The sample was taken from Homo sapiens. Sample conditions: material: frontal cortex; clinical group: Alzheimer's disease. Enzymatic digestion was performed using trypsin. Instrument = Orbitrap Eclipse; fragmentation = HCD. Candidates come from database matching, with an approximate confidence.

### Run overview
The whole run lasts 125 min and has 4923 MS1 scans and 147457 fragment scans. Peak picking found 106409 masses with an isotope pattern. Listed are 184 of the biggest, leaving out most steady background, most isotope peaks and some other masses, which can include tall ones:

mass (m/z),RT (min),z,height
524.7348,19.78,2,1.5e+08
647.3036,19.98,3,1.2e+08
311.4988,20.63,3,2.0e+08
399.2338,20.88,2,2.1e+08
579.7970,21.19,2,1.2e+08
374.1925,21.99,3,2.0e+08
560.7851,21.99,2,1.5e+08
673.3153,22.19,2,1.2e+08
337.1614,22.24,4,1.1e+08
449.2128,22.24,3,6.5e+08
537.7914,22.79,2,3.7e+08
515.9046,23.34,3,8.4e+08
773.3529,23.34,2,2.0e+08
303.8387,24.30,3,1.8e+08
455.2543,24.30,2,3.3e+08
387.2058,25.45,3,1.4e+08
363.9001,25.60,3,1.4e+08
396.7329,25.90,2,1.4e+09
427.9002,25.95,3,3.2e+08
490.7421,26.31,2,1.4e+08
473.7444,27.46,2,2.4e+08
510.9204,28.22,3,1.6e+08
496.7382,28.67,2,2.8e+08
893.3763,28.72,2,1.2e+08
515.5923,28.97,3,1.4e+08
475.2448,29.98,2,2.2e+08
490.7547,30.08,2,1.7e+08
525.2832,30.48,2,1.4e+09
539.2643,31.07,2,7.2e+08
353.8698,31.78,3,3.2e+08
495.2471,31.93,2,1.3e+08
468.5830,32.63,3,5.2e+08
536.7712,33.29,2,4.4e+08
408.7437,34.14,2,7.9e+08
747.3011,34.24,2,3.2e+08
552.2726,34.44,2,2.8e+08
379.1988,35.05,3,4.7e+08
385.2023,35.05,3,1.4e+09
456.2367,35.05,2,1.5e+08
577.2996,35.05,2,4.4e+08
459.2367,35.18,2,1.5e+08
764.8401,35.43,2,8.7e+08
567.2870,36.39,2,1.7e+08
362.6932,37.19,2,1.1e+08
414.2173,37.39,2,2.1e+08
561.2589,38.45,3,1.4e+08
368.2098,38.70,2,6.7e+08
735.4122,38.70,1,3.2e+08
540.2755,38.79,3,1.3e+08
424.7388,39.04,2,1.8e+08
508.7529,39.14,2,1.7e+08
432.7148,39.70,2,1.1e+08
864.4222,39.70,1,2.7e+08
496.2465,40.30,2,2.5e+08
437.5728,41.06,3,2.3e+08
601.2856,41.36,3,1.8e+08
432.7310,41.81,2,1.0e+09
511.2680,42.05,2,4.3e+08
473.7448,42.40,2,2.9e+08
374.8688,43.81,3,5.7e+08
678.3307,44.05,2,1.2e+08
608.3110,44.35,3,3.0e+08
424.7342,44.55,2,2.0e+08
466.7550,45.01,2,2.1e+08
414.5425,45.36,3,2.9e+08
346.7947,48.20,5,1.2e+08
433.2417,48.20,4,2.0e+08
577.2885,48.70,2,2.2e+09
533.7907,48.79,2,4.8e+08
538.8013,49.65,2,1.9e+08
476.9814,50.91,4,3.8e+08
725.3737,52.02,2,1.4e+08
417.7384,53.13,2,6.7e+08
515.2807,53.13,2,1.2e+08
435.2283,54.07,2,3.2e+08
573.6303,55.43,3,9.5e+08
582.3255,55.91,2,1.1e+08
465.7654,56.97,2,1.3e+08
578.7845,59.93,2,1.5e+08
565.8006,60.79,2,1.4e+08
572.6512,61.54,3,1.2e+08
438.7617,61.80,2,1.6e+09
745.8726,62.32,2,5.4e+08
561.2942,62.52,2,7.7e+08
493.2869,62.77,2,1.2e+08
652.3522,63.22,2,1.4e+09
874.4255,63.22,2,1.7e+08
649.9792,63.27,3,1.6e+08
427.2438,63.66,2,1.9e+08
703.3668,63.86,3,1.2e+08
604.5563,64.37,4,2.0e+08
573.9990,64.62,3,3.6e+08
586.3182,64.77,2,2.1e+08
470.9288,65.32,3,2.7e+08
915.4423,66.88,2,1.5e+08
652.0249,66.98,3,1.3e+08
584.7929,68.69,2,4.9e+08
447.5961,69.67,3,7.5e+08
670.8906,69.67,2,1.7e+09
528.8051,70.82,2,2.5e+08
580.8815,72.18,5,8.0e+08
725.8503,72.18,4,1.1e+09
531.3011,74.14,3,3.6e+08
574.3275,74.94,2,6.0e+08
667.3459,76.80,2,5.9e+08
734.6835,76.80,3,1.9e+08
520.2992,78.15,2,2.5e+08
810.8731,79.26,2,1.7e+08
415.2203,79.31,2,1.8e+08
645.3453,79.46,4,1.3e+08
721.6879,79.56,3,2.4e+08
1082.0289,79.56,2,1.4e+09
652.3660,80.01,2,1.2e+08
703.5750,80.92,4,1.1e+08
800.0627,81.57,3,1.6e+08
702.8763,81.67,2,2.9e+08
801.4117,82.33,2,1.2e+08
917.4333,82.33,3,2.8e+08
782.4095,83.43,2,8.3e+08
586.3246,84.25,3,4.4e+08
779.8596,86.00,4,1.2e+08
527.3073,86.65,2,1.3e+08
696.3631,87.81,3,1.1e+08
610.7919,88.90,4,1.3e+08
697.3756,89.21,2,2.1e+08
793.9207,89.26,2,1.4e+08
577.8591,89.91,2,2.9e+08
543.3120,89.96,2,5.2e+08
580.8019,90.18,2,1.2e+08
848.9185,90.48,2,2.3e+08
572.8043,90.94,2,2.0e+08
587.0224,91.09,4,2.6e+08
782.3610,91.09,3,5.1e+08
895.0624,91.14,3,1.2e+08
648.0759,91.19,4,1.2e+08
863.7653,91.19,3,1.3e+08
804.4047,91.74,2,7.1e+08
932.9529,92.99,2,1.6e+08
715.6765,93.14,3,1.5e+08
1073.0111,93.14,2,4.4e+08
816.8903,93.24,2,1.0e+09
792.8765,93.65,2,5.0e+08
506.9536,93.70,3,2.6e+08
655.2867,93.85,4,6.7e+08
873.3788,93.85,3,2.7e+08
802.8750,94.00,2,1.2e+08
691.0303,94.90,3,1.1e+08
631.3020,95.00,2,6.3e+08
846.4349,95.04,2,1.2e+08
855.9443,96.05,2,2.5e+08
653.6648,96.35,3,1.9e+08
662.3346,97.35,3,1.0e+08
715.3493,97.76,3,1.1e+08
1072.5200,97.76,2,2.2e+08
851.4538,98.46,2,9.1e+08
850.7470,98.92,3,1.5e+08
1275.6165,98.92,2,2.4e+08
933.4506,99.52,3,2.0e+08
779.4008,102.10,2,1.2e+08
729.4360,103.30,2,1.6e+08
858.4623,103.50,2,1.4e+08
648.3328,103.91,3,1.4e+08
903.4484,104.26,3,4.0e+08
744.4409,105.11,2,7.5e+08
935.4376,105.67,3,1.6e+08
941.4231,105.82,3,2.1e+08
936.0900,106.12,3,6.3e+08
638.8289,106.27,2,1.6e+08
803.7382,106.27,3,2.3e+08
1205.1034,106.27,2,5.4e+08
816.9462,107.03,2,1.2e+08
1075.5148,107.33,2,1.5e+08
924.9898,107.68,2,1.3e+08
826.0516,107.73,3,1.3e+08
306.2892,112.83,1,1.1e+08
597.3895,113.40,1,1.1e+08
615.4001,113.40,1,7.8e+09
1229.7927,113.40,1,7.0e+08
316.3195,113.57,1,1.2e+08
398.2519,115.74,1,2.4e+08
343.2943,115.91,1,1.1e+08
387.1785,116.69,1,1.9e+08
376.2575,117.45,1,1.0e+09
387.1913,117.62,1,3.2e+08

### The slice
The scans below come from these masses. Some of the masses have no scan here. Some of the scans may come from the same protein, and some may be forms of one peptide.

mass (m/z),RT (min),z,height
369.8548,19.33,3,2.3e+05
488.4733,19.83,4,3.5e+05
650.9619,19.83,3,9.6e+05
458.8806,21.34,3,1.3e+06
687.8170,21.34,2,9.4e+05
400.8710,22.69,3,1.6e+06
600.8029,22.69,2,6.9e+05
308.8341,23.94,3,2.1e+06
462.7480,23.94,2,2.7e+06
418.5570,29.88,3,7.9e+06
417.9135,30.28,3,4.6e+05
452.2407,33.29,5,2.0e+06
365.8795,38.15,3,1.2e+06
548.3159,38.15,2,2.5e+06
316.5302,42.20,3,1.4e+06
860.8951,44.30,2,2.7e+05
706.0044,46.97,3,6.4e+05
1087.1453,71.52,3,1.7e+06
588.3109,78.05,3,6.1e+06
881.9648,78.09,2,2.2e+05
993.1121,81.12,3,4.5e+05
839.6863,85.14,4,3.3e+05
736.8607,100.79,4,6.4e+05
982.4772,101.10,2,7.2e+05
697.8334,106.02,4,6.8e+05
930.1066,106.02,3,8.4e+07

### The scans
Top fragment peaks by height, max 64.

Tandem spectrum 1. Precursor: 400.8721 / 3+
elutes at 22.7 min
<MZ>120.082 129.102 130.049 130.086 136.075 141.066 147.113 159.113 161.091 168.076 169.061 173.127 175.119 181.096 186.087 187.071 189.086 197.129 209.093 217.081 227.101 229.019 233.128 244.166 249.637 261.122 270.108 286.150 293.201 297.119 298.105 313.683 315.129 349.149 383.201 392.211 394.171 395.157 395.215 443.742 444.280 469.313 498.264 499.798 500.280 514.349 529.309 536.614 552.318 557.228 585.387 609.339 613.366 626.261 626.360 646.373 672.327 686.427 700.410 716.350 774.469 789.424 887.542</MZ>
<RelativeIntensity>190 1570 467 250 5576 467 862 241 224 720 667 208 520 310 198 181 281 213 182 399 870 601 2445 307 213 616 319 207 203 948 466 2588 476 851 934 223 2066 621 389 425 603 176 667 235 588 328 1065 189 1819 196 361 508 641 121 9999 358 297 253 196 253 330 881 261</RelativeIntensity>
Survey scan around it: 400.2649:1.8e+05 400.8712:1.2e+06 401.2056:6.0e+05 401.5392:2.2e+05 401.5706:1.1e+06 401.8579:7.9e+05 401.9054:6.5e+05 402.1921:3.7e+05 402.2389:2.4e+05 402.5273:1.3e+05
Best match: QGEPYPERPK
Confidence: 99%
Ions assigned:
129.102: y1-H2O
130.086: y1-NH3
136.075: imm Y
147.113: y1
168.076: b2-H2O
169.061: b2-NH3
186.087: b2
187.071: int GE
209.093: int EP-H2O
227.101: int EP
233.128: int PY-CO
244.166: y2
261.122: int PY
286.150: int ER
297.119: b3-H2O
298.105: b3-NH3
313.683: y5++
315.129: b3
383.201: int PER
394.171: b4-H2O
395.157: b4-NH3
395.215: y6++
443.742: y7++
529.309: y4
609.339: y5-NH3
626.360: y5
789.424: y6

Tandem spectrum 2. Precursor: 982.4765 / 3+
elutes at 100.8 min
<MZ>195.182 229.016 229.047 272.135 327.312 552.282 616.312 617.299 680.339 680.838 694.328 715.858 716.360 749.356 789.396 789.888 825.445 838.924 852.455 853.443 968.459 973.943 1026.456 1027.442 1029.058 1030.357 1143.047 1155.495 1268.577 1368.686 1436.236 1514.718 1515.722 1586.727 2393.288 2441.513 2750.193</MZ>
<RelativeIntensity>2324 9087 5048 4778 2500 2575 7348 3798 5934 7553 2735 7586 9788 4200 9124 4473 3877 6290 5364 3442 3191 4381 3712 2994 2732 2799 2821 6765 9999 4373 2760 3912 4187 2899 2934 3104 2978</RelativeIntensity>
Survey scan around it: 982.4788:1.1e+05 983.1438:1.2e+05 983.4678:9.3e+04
Best match: RDPQELLHNQQAFVIEFFDEDTPR via the M+1 peak
Confidence: 90%
Ions assigned:
272.135: b2
552.282: b9++
616.312: b10++
680.339: b11++
680.838: b11++ M+1
715.858: b12++
716.360: b12++ M+1
749.356: y12-NH3++
789.396: b13++
838.924: b14++
852.455: b7
1026.456: y8
1155.495: y9
1268.577: y10
1514.718: y12
1515.722: y12 M+1

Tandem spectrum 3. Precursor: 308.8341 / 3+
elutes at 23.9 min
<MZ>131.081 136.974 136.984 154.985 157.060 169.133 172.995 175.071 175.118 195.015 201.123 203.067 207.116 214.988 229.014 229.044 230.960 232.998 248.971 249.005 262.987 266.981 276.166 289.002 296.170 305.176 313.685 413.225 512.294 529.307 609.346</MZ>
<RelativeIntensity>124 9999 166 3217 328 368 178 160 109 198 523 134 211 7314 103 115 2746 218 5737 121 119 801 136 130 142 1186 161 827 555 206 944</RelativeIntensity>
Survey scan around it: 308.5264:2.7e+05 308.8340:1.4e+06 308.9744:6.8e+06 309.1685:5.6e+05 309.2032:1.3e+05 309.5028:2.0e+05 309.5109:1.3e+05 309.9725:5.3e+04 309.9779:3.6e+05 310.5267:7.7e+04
Best match: SDLPVHTR
Confidence: 90%
Ions assigned:
175.071: a2
175.118: y1
203.067: b2
207.116: y3++
276.166: y2
296.170: y5-H2O++
305.176: y5++
413.225: y3
512.294: y4
609.346: y5

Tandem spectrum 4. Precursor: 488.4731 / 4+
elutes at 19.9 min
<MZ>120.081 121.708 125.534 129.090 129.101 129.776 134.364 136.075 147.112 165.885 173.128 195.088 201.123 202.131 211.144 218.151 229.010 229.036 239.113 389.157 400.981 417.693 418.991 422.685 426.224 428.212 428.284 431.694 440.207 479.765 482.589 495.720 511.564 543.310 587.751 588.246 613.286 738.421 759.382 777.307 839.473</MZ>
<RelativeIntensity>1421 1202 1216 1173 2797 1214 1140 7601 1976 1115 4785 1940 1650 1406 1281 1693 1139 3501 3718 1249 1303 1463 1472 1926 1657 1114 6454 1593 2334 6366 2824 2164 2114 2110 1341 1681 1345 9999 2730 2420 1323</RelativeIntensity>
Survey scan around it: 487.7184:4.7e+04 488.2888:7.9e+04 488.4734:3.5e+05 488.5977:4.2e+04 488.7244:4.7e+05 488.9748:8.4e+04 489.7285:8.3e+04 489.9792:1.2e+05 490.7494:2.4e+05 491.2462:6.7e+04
Best match: GHKHEDGTQSDSEDPLAK
Confidence: 90%
Ions assigned:
129.101: y1-H2O
147.112: y1
195.088: b2
201.123: y2-NH3
218.151: y2
422.685: b8-H2O++
428.284: y4
431.694: b8++
495.720: b9++
543.310: y5
587.751: b11-H2O++
588.246: b11-NH3++
759.382: y7

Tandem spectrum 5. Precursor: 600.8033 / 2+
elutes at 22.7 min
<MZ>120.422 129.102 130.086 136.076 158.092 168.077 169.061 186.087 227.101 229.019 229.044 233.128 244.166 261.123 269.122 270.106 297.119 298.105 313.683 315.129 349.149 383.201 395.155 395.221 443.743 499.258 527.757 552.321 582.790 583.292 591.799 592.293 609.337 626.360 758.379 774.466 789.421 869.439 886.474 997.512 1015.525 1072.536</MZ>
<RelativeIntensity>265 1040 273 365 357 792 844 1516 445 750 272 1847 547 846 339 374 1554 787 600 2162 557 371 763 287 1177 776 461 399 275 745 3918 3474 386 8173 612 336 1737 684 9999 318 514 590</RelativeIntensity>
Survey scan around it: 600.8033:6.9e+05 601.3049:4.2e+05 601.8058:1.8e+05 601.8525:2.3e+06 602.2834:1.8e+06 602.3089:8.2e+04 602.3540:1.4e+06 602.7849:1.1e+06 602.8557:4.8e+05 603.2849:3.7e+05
The same neutral mass as scan 1, in a different charge state and at about the same time. The peaks in common include that scan's b2, b3, y2, y5, y5++, y6, y6++ and y7++.
Best match: QGEPYPERPK
Confidence: 99%
Ions assigned:
129.102: y1-H2O
130.086: y1-NH3
136.076: imm Y
158.092: a2
168.077: b2-H2O
169.061: b2-NH3
186.087: b2
227.101: int EP
233.128: int PY-CO
244.166: y2
261.123: int PY
297.119: b3-H2O
298.105: b3-NH3
313.683: y5++
315.129: b3
383.201: int PER
395.155: b4-NH3
395.221: y6++
443.743: y7++
499.258: y8-H2O++
527.757: b9++
591.799: parent-H2O++
592.293: parent-NH3++
609.337: y5-NH3
626.360: y5
789.421: y6
869.439: y7-NH3
886.474: y7
997.512: y8-H2O
1015.525: y8
1072.536: y9

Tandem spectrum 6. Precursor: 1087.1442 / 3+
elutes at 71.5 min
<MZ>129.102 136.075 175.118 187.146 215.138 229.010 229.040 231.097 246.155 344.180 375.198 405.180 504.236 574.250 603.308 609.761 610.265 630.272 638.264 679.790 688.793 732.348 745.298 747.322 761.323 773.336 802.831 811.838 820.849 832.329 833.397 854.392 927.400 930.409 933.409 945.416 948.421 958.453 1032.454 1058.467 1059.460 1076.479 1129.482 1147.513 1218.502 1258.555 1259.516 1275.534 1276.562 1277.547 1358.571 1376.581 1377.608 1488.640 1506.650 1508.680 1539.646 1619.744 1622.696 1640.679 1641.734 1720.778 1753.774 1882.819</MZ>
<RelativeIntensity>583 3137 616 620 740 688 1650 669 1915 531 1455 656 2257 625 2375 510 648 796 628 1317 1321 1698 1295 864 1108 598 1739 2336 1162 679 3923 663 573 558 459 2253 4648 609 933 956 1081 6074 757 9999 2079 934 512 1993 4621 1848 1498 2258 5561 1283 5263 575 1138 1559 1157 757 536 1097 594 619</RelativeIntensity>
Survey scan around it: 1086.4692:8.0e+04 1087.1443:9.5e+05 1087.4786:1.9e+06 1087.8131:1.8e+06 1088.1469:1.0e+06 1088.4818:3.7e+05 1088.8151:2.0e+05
Best match: KQEEDDSLSDAGTYTIETEAQDTEVEEAR
Confidence: 99%
Ions assigned:
136.075: imm Y
175.118: y1
187.146: int TI-CO
215.138: int TI
231.097: int ET
246.155: y2
344.180: int TIE
375.198: y3
504.236: y4
603.308: y5
609.761: b11++
610.265: b11++ M+1
630.272: b5
638.264: b12++
679.790: b13-H2O++
688.793: b13++
732.348: y6
745.298: b6
761.323: b14-H2O++
811.838: b15-H2O++
820.849: b15++
832.329: b7
833.397: y7
927.400: b8-H2O
930.409: y8-H2O
933.409: b17-NH3++
945.416: b8
948.421: y8
1032.454: b9
1058.467: y9-H2O
1059.460: y9-NH3
1076.479: y9
1147.513: y10
1218.502: b11
1258.555: y11-H2O
1259.516: y11-NH3
1275.534: b12
1276.562: y11
1358.571: b13-H2O
1376.581: b13
1377.608: y12
1488.640: y13-H2O
1506.650: y13
1539.646: b14
1619.744: y14
1622.696: b15-H2O
1640.679: b15
1720.778: y15
1753.774: b16
1882.819: b17

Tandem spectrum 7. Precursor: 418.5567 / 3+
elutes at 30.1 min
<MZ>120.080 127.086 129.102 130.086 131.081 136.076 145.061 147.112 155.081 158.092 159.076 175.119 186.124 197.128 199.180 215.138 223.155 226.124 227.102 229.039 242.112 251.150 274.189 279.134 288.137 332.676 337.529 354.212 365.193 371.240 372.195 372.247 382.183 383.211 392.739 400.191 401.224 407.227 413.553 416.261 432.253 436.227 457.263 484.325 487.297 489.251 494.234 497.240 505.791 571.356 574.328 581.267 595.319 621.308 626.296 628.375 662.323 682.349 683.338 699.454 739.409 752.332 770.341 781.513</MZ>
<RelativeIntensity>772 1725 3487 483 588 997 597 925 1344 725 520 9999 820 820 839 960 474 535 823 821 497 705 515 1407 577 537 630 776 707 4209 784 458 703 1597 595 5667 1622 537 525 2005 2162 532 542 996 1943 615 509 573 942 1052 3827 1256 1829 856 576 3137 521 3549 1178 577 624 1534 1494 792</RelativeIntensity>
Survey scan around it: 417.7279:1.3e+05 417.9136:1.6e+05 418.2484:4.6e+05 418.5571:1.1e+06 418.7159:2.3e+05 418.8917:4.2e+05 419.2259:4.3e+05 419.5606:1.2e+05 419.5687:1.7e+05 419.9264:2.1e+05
Best match: RGGEPEGSLPVR
Confidence: 99%
Ions assigned:
158.092: y1-NH3
175.119: y1
186.124: y3++
274.189: y2
354.212: y3-NH3
371.240: y3
372.195: a4
382.183: b4-H2O
400.191: b4
484.325: y4
497.240: b5
571.356: y5
626.296: b6
628.375: y6
739.409: y7-H2O
752.332: b8-H2O
770.341: b8
Likely interfering peptide: GPSYGLSR [z=2] - b2 155.081, b3 242.112, y4 432.253, y5 595.319, y6 682.349

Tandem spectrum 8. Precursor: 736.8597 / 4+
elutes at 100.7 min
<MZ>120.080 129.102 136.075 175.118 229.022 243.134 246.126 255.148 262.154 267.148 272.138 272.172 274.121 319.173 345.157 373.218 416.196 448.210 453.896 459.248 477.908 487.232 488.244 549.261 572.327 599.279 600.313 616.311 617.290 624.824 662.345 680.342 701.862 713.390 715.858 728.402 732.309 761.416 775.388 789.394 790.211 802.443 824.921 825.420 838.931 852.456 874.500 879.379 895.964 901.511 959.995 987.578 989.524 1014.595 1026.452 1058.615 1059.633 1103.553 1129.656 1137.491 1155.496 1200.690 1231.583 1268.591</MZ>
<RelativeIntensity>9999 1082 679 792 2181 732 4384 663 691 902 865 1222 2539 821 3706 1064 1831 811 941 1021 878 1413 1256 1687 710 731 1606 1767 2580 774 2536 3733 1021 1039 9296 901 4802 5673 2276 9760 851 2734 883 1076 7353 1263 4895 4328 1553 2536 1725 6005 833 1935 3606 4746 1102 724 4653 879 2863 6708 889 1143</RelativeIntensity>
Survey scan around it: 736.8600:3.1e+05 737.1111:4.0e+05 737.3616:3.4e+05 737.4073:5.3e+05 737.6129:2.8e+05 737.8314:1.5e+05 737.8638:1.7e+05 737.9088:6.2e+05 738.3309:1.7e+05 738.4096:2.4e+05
Best match: RDPQELLHNQQAFVIEFFDEDTPR
Confidence: 99%
Ions assigned:
120.080: imm F
175.118: y1
243.134: int EL
255.148: y2-NH3
272.138: b2
272.172: y2
373.218: y3
453.896: b11+++
488.244: y4
599.279: y5-H2O
616.311: b10++
617.290: y5
680.342: b11++
715.858: b12++
732.309: y6
789.394: b13++
838.931: b14++
852.456: b7
879.379: y7
959.995: b16++
989.524: b8
1026.452: y8
1103.553: b9
1137.491: y9-H2O
1155.496: y9
1268.591: y10
Likely interfering peptide: C[+57.0215]LAAALIVLTESGR [z=2] - b2 274.121, y3 319.173, b3 345.157, b4 416.196, b5 487.232, y5 549.261, b6 600.313, y6 662.345, y7 761.416, y8 874.500, y9 987.578, y10 1058.615, y11 1129.656, y12 1200.690

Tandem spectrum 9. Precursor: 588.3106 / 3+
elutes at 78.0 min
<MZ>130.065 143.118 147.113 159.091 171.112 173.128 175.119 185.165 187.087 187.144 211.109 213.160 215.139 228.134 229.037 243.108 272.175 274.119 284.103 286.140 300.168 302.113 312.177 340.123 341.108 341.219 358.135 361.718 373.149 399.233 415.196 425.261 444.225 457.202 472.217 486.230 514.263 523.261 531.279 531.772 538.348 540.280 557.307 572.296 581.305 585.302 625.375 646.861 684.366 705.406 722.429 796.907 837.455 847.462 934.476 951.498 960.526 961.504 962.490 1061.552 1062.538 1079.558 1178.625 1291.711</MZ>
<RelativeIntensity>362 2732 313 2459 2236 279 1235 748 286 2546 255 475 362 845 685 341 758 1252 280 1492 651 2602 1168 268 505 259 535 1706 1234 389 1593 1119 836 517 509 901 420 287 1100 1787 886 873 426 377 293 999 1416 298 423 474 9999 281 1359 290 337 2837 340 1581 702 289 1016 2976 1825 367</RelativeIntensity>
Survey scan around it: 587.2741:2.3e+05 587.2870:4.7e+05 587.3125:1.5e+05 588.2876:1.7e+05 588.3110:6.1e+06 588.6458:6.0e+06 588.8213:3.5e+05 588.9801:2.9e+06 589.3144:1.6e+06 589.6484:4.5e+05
Best match: VADWLVQNDPSLLHR
Confidence: 99%
Ions assigned:
143.118: a2
159.091: imm W
171.112: b2
175.119: y1
185.165: int LV-CO
213.160: int LV
228.134: int VQ
243.108: int QN
272.175: int WL-CO
274.119: int DW-CO
286.140: b3
300.168: int WL
302.113: int DW
312.177: y2
341.219: int LVQ
358.135: int QND
361.718: y6++
373.149: int ADW
415.196: int DWL
425.261: y3
444.225: a4
457.202: int VQND
472.217: b4
486.230: int ADWL
514.263: int DWLV
531.279: y9-H2O++
531.772: y9-NH3++
538.348: y4
540.280: y9++
557.307: a5
581.305: y10-NH3++
585.302: b5
625.375: y5
684.366: b6
705.406: y6-NH3
722.429: y6
796.907: y13++
837.455: y7
934.476: y8-NH3
951.498: y8
1061.552: y9-H2O
1062.538: y9-NH3
1079.558: y9
1178.625: y10
1291.711: y11

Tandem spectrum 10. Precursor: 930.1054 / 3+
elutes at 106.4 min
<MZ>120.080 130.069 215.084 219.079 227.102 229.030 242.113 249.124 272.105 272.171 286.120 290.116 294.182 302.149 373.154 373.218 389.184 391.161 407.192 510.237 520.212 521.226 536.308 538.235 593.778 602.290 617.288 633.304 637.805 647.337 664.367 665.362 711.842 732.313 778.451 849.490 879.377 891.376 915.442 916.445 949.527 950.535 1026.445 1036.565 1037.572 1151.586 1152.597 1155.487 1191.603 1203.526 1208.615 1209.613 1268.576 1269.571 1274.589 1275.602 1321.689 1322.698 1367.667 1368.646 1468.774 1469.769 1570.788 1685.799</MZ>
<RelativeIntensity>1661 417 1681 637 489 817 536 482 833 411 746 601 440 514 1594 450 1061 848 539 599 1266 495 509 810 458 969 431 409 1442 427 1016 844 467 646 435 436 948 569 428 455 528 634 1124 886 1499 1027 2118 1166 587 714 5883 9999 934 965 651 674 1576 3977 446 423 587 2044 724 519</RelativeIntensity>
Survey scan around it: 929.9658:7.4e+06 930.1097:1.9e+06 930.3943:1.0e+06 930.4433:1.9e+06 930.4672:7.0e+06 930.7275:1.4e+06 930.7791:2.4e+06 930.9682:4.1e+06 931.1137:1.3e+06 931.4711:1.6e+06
Against scan 8, this peptide measures about 156.12 Da lighter. Shared peaks include that scan's y2, y3, y5, y6, y7, y8, y9 and y10. Moved by the same mass, divided by the ion's charge: that scan's b11++ to 602.290 (b10++ here), b12++ to 637.805 (b11++ here).
Best match: DPQELLHNQQAFVIEFFDEDTPR
Confidence: 90%
Ions assigned:
120.080: imm F
272.171: y2
373.218: y3
593.778: b10-NH3++
602.290: b10++
617.288: y5
637.805: b11++
732.313: y6
879.377: y7
1026.445: y8
1155.487: y9
1268.576: y10
1269.571: y10 M+1
1274.589: b11
1275.602: b11 M+1
1367.667: y11

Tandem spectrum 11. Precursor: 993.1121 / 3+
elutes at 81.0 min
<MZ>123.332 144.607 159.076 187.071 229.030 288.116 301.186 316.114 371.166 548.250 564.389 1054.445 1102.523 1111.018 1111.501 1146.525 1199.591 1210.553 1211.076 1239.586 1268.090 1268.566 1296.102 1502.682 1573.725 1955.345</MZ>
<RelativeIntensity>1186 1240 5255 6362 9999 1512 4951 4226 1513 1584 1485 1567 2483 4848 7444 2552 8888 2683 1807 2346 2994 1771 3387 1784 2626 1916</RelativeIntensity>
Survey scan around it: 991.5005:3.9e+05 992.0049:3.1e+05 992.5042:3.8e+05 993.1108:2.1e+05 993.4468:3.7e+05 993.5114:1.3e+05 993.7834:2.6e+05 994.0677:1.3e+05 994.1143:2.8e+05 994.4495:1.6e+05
Best match: DAEAGGGGAAPVVQSHASFTIEFDDC[+57.0215]SPGK
Confidence: 90%
Ions assigned:
159.076: a2
187.071: b2
288.116: a3
301.186: y3
316.114: b3
548.250: y5
1102.523: y20-NH3++
1111.018: y20++
1146.525: y21++
1210.553: y23++
1268.566: y11
1296.102: y26++

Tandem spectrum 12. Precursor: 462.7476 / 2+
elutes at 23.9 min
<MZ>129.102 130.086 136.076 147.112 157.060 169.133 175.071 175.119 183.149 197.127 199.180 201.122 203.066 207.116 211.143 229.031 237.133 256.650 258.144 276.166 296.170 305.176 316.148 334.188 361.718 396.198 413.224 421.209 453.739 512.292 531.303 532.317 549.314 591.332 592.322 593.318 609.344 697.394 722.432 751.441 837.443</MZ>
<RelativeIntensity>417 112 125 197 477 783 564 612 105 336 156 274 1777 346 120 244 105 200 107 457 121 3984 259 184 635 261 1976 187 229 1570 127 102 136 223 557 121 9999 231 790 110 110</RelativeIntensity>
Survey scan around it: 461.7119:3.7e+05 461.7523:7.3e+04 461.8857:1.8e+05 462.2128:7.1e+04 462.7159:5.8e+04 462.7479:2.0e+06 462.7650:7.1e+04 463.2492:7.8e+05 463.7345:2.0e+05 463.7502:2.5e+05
Same neutral mass as scan 3, at another charge and at about the same time. Shared peaks include scan 3's b2, y1, y2, y3, y4, y5 and y5++.
Best match: SDLPVHTR
Confidence: 99%
Ions assigned:
169.133: int PV-CO
175.071: a2
175.119: y1
183.149: int LP-CO
197.127: int PV
203.066: b2
211.143: int LP
237.133: int VH
256.650: y4++
276.166: y2
296.170: y5-H2O++
305.176: y5++
316.148: b3
334.188: int PVH
361.718: y6++
396.198: y3-NH3
413.224: y3
453.739: parent-H2O++
512.292: y4
591.332: y5-H2O
592.322: y5-NH3
609.344: y5
722.432: y6

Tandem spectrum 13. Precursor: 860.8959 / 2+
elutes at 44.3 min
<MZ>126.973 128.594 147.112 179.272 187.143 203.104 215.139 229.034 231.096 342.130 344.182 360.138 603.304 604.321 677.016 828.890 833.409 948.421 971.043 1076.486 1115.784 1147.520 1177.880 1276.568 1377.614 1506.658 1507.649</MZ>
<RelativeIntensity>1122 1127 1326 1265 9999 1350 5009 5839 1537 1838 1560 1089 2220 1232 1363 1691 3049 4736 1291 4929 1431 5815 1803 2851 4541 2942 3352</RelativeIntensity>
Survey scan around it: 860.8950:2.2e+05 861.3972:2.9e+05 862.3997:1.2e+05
Against scan 6, the neutral mass is about 1538.63 Da lighter. Recurring here: that scan's y5, y7, y8, y9, y10, y11, y12 and y13. Moved by the same mass: that scan's b16 to 215.139 (b2 here), b17 to 344.182 (b3 here).
Best match: TIETEAQDTEVEEAR
Confidence: 99%
Ions assigned:
187.143: a2
203.104: int ET-CO
215.139: b2
231.096: int ET
342.130: int ETE-H2O
344.182: b3
360.138: int ETE
603.304: y5
833.409: y7
948.421: y8
1076.486: y9
1147.520: y10
1276.568: y11
1377.614: y12
1506.658: y13
1507.649: y13 M+1

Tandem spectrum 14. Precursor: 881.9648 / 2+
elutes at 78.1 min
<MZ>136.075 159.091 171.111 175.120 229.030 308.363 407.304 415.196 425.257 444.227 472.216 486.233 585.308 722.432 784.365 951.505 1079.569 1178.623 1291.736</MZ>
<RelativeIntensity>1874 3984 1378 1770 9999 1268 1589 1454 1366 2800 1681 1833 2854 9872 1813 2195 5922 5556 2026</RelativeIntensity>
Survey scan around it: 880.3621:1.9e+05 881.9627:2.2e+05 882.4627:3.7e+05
The same neutral mass as scan 9, at another charge and at about the same time. The peaks in common include scan 9's b5, y1, y3, y6, y8, y9, y10 and y11.
Best match: VADWLVQNDPSLLHR
Confidence: 99%
Ions assigned:
159.091: imm W
171.111: b2
175.120: y1
415.196: int DWL
425.257: y3
444.227: a4
472.216: b4
486.233: int ADWL
585.308: b5
722.432: y6
951.505: y8
1079.569: y9
1178.623: y10
1291.736: y11

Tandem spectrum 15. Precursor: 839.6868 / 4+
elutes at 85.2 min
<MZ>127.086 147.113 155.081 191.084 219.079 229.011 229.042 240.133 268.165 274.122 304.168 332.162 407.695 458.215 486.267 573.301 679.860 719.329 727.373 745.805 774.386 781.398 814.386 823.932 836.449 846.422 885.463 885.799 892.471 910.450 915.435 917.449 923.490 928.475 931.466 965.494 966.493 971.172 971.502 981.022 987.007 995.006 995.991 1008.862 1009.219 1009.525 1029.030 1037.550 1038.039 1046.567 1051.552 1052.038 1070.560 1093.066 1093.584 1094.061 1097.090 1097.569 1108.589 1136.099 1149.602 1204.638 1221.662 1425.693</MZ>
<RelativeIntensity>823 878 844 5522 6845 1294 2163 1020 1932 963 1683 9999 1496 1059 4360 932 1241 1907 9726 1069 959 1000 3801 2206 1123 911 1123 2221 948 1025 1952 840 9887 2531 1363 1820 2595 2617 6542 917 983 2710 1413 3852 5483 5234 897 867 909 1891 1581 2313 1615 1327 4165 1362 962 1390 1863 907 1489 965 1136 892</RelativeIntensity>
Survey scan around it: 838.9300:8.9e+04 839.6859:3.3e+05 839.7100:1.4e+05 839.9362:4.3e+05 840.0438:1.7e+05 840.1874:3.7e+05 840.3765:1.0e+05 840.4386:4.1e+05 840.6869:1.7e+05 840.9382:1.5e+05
Best match: M[+15.9949]ALLQEFASRPLGAAPQAEHQGLPVPGSPGGQK
Confidence: 99%
Ions assigned:
147.113: y1
155.081: b2-CH4SO
191.084: a2
219.079: b2
240.133: int AAP
268.165: b3-CH4SO
304.168: a3
332.162: b3
486.267: y5
573.301: b5
679.860: y14++
727.373: y8
836.449: y26+++
885.463: y27+++
885.799: y27+++ M+1
892.471: y18++
923.490: y10
928.475: b27+++
971.172: y29+++
971.502: y29+++ M+1
1008.862: b30+++
1046.567: y31+++
1070.560: b32+++
1093.584: y12
1097.090: y23++
1204.638: y13-NH3
1221.662: y13

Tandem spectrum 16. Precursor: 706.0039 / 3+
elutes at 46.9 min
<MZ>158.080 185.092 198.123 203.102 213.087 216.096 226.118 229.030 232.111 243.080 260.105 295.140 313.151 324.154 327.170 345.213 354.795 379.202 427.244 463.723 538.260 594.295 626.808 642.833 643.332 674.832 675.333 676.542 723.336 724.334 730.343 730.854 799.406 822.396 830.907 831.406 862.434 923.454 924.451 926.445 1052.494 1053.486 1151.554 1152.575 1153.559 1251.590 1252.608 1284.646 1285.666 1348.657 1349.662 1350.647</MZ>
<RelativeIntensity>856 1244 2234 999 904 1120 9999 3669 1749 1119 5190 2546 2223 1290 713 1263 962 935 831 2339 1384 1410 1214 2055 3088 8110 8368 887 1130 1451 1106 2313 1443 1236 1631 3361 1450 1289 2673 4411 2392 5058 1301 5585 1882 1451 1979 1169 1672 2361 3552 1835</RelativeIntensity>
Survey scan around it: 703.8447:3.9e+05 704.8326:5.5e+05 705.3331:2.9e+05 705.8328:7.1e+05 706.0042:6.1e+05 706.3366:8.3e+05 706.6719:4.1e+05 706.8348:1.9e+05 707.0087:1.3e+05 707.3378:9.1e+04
Best match: ETPQPSQPPEVPAHEM[+15.9949]PTK
Confidence: 90%
Ions assigned:
203.102: a2
213.087: b2-H2O
295.140: int QPS-H2O
313.151: int QPS
324.154: int PPE
345.213: y3
463.723: y8++
538.260: int PQPSQ
642.833: y12-CH4SO++
643.332: y12-CH4SO++ M+1
674.832: y12++
675.333: y12++ M+1
730.343: y13-NH3++
822.396: y15-NH3++
830.907: y15++
926.445: y8
1251.590: y11
1348.657: y12
1349.662: y12 M+1
Likely interfering peptide: VC[+57.0215]VETVESGAMTK [z=2] - b2 260.105, y3 379.202, y6 594.295, y7 723.336, y9 923.454, y10 1052.494, y11 1151.554

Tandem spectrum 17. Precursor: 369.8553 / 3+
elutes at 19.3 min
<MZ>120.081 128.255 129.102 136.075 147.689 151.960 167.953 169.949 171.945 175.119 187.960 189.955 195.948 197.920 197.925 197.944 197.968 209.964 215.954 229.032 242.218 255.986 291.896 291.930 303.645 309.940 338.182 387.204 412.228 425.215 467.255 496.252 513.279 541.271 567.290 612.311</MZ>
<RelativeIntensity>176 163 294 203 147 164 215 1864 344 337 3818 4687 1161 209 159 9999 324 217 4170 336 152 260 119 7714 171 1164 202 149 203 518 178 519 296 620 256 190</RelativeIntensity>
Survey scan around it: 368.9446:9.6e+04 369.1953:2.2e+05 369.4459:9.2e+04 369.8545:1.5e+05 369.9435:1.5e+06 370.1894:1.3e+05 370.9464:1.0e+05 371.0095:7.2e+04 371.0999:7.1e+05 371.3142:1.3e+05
Best match: RPGTEAASYR
Confidence: 90%
Ions assigned:
136.075: imm Y
175.119: y1
338.182: y2
412.228: b4
425.215: y3
496.252: y4
513.279: a5
541.271: b5
567.290: y5
612.311: b6

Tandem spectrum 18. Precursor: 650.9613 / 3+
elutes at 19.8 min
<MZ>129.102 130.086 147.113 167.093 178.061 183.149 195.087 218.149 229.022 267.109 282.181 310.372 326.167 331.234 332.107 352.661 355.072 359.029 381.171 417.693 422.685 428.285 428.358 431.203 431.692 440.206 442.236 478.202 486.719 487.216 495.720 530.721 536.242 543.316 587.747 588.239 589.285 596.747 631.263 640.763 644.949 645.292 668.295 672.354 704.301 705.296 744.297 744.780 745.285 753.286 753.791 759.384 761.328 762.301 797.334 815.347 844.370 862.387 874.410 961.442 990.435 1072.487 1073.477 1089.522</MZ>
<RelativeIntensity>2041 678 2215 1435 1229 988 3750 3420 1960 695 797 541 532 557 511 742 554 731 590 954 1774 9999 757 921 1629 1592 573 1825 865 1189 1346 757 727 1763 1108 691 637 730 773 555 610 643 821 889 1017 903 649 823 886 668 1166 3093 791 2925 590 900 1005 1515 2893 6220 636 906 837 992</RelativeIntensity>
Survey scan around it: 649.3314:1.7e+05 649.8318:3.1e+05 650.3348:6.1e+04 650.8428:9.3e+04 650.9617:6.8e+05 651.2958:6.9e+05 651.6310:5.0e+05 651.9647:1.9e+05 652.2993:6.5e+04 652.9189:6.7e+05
Same neutral mass as scan 4, in a different charge state and at about the same time. The peaks in common include scan 4's b2, b8++, b9++, y1, y2, y4, y5 and y7.
Best match: GHKHEDGTQSDSEDPLAK
Confidence: 99%
Ions assigned:
129.102: y1-H2O
130.086: y1-NH3
147.113: y1
167.093: a2
195.087: b2
218.149: y2
267.109: int HE
282.181: int PLA
326.167: int DPL
331.234: y3
332.107: int DSE
352.661: b6++
381.171: b7++
422.685: b8-H2O++
428.285: y4
431.692: b8++
442.236: b4-H2O
486.719: b9-H2O++
487.216: b9-NH3++
495.720: b9++
530.721: b10-NH3++
536.242: y10-H2O++
543.316: y5
587.747: b11-H2O++
588.239: b11-NH3++
589.285: b5
596.747: b11++
631.263: b12-H2O++
644.949: parent-H2O+++
645.292: parent-NH3+++
672.354: y6
704.301: b6
744.297: b7-NH3
753.286: b14-H2O++
753.791: b14-NH3++
759.384: y7
761.328: b7
762.301: b14++
844.370: b8-H2O
862.387: b8
874.410: y8
961.442: y9
990.435: b9
1072.487: y10-NH3

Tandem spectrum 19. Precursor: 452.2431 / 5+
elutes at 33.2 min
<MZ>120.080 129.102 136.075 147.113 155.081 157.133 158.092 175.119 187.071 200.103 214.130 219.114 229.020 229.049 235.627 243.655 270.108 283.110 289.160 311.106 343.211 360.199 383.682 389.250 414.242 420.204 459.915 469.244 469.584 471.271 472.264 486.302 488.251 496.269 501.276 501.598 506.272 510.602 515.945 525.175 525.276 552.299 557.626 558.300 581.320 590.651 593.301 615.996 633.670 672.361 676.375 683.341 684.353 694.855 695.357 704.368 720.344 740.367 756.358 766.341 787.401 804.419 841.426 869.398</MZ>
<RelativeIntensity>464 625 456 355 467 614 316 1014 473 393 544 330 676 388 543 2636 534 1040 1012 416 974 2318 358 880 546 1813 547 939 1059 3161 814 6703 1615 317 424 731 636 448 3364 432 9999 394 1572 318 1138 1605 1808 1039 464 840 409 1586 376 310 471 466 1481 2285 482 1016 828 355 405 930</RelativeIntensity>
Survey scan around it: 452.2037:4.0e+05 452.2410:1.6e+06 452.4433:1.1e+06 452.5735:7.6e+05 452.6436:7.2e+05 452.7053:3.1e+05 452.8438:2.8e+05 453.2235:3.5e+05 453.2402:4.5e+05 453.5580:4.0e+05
Best match: RGPTPADRDRPSVPAPVQAGGR
Confidence: 99%
Ions assigned:
158.092: y1-NH3
175.119: y1
214.130: b2
289.160: y3
360.199: y4
469.244: b13+++
469.584: y14+++
488.251: y5
501.598: b14+++
525.276: b15+++
557.626: b16+++
590.651: b17+++
615.996: y18+++
694.855: b13-NH3++
695.357: b7
787.401: b15++
Likely interfering peptide: RLGSGPDGEPTIR [z=3] - y3 389.250, b4 414.242, y4 486.302, y6 672.361, b7 683.341, b8 740.367

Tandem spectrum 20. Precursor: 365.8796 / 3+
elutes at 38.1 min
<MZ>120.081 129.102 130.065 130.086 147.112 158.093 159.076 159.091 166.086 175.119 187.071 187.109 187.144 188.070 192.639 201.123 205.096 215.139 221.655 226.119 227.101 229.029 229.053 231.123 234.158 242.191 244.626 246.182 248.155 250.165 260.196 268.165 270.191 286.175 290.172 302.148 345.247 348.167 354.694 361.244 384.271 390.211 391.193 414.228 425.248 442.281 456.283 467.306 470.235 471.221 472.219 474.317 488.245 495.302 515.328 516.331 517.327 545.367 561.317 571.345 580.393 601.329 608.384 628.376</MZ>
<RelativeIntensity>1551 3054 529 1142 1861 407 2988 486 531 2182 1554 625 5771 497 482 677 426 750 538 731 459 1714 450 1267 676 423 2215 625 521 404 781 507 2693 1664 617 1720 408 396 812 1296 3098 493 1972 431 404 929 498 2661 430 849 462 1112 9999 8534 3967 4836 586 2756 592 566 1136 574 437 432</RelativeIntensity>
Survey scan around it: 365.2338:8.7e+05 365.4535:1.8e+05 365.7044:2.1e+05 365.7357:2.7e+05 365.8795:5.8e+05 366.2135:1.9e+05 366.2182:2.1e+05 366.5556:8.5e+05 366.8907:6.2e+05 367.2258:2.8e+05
Best match: RLPQLPSER
Confidence: 99%
Ions assigned:
158.093: y1-NH3
175.119: y1
244.626: y4++
248.155: b4++
270.191: b2
391.193: y3
467.306: a4
470.235: y4-H2O
471.221: y4-NH3
488.245: y4
495.302: b4
580.393: a5
601.329: y5
608.384: b5

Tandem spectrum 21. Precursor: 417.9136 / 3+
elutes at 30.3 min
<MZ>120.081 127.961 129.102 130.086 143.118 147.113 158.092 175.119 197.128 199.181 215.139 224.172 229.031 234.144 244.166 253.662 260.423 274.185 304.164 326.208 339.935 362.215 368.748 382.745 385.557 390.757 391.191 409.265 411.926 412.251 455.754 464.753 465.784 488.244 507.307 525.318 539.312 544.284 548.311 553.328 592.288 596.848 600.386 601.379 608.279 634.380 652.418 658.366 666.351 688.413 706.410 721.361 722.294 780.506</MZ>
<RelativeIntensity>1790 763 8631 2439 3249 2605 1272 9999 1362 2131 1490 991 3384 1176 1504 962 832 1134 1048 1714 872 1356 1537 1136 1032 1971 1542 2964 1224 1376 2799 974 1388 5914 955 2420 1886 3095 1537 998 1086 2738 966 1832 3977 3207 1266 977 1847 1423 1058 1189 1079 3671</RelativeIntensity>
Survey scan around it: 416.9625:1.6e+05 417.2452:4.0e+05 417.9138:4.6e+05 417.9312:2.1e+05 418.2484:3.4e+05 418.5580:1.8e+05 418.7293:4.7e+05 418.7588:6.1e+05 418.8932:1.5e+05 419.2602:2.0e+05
Compared with scan 20, the neutral mass is about 156.10 Da heavier. The peaks in common include scan 20's y1, y3 and y4. Moved by the same mass, divided by the ion's charge: scan 20's b4++ to 326.208 (b5++ here).
Best match: RRLPQLPSER
Confidence: 99%
Ions assigned:
158.092: y1-NH3
175.119: y1
253.662: b4-NH3++
304.164: y2
326.208: b5++
382.745: b6++
391.191: y3
409.265: b3-NH3
465.784: b8-H2O++
488.244: y4
539.312: b9++
548.311: y9++
634.380: b5-NH3

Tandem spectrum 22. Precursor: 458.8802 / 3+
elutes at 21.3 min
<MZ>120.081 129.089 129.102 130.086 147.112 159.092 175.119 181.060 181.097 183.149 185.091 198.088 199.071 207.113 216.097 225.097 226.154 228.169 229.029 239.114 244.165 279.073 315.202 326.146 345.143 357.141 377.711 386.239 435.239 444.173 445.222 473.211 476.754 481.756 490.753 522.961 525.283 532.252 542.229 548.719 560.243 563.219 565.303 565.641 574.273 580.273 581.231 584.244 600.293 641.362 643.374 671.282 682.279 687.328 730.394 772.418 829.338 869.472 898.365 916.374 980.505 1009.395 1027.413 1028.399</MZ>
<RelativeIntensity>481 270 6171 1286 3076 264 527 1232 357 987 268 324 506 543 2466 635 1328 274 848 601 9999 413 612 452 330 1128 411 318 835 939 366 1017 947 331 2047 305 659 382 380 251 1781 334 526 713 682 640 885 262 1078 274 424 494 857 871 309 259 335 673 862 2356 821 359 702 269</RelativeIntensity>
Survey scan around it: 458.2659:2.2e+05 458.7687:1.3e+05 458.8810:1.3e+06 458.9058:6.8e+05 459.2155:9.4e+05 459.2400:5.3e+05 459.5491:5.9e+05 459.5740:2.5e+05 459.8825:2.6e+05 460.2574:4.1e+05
Best match: SQSFTHSPSGDPK
Confidence: 90%
Ions assigned:
120.081: imm F
129.102: y1-H2O
130.086: y1-NH3
147.112: y1
198.088: b2-H2O
199.071: b2-NH3
216.097: b2
226.154: y2-H2O
244.165: y2
326.146: int THS
357.141: int PSGD
473.211: int SFTH
580.273: y11++
600.293: y6
671.282: b6-NH3
687.328: y7

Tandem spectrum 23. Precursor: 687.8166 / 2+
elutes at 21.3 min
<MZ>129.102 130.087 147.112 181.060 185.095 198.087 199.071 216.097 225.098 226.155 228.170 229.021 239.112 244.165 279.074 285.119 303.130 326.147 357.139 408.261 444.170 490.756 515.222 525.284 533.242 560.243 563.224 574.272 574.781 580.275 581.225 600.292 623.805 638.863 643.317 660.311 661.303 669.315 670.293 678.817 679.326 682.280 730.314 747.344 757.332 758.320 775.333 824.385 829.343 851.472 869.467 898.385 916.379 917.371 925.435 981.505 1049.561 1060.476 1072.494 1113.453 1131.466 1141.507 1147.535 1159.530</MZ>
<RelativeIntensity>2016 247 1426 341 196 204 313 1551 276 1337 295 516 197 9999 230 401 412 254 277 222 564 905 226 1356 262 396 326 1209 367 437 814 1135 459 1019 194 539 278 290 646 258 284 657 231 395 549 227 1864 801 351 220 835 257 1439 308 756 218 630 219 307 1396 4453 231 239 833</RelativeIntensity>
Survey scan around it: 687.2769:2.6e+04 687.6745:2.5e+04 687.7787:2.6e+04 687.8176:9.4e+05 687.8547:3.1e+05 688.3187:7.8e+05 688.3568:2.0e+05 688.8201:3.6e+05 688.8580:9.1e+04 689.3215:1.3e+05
Same neutral mass as scan 22, in a different charge state and at about the same time. The peaks in common include that scan's b2, y1, y2, y6 and y11++.
Best match: SQSFTHSPSGDPK
Confidence: 99%
Ions assigned:
129.102: y1-H2O
130.087: y1-NH3
147.112: y1
198.087: b2-H2O
199.071: b2-NH3
216.097: b2
225.098: int HS
226.155: y2-H2O
239.112: int TH
244.165: y2
285.119: b3-H2O
303.130: b3
326.147: int THS
357.139: int PSGD
580.275: y11++
600.292: y6
669.315: y7-H2O
670.293: b6-H2O
678.817: parent-H2O++
747.344: a7
757.332: b7-H2O
775.333: b7
824.385: y8
925.435: y9
1072.494: y10
1113.453: b11-H2O
1131.466: b11
1159.530: y11

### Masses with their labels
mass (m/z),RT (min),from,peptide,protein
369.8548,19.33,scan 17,RPGTEAASYR,CEP170B
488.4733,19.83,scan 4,GHKHEDGTQSDSEDPLAK,CEP170B
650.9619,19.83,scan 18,GHKHEDGTQSDSEDPLAK,CEP170B
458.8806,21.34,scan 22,SQSFTHSPSGDPK,CEP170B
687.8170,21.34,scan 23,SQSFTHSPSGDPK,CEP170B
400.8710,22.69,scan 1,QGEPYPERPK,CEP170B
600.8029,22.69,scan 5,QGEPYPERPK,CEP170B
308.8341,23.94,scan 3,SDLPVHTR,CEP170B
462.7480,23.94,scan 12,SDLPVHTR,CEP170B
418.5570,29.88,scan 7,RGGEPEGSLPVR,CEP170B
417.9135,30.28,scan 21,RRLPQLPSER,CEP170B
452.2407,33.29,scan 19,RGPTPADRDRPSVPAPVQAGGR,CEP170B
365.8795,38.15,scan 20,RLPQLPSER,CEP170B
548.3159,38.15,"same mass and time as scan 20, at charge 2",RLPQLPSER,CEP170B
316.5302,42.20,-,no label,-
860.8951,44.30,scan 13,TIETEAQDTEVEEAR,CEP170B
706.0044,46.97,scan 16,ETPQPSQPPEVPAHEM[+15.9949]PTK,CEP170B
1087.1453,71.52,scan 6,KQEEDDSLSDAGTYTIETEAQDTEVEEAR,CEP170B
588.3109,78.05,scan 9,VADWLVQNDPSLLHR,CEP170B
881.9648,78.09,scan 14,VADWLVQNDPSLLHR,CEP170B
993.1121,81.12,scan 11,DAEAGGGGAAPVVQSHASFTIEFDDC[+57.0215]SPGK,CEP170B
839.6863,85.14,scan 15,M[+15.9949]ALLQEFASRPLGAAPQAEHQGLPVPGSPGGQK,CEP170B
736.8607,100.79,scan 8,RDPQELLHNQQAFVIEFFDEDTPR,CEP170B
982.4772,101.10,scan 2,RDPQELLHNQQAFVIEFFDEDTPR via the M+1 peak,CEP170B
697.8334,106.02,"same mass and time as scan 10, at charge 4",DPQELLHNQQAFVIEFFDEDTPR,CEP170B
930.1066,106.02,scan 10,DPQELLHNQQAFVIEFFDEDTPR,CEP170B

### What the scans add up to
- Scans 1, 2, 3, 4, 5, 6, 7, 8, 9, 10, 11, 12, 13, 14, 15, 16, 17, 18, 19, 20, 21, 22 and 23: 17 peptides of Centrosomal protein of 170 kDa protein B (CEP170B, Q9Y4F5). These scans cover residues 154-163, 187-196, 232-280, 314-328, 340-347, 351-368, 392-415, 419-431, 436-457, 557-585, 628-660, 685-696 and 699-708 of its 1589 residues.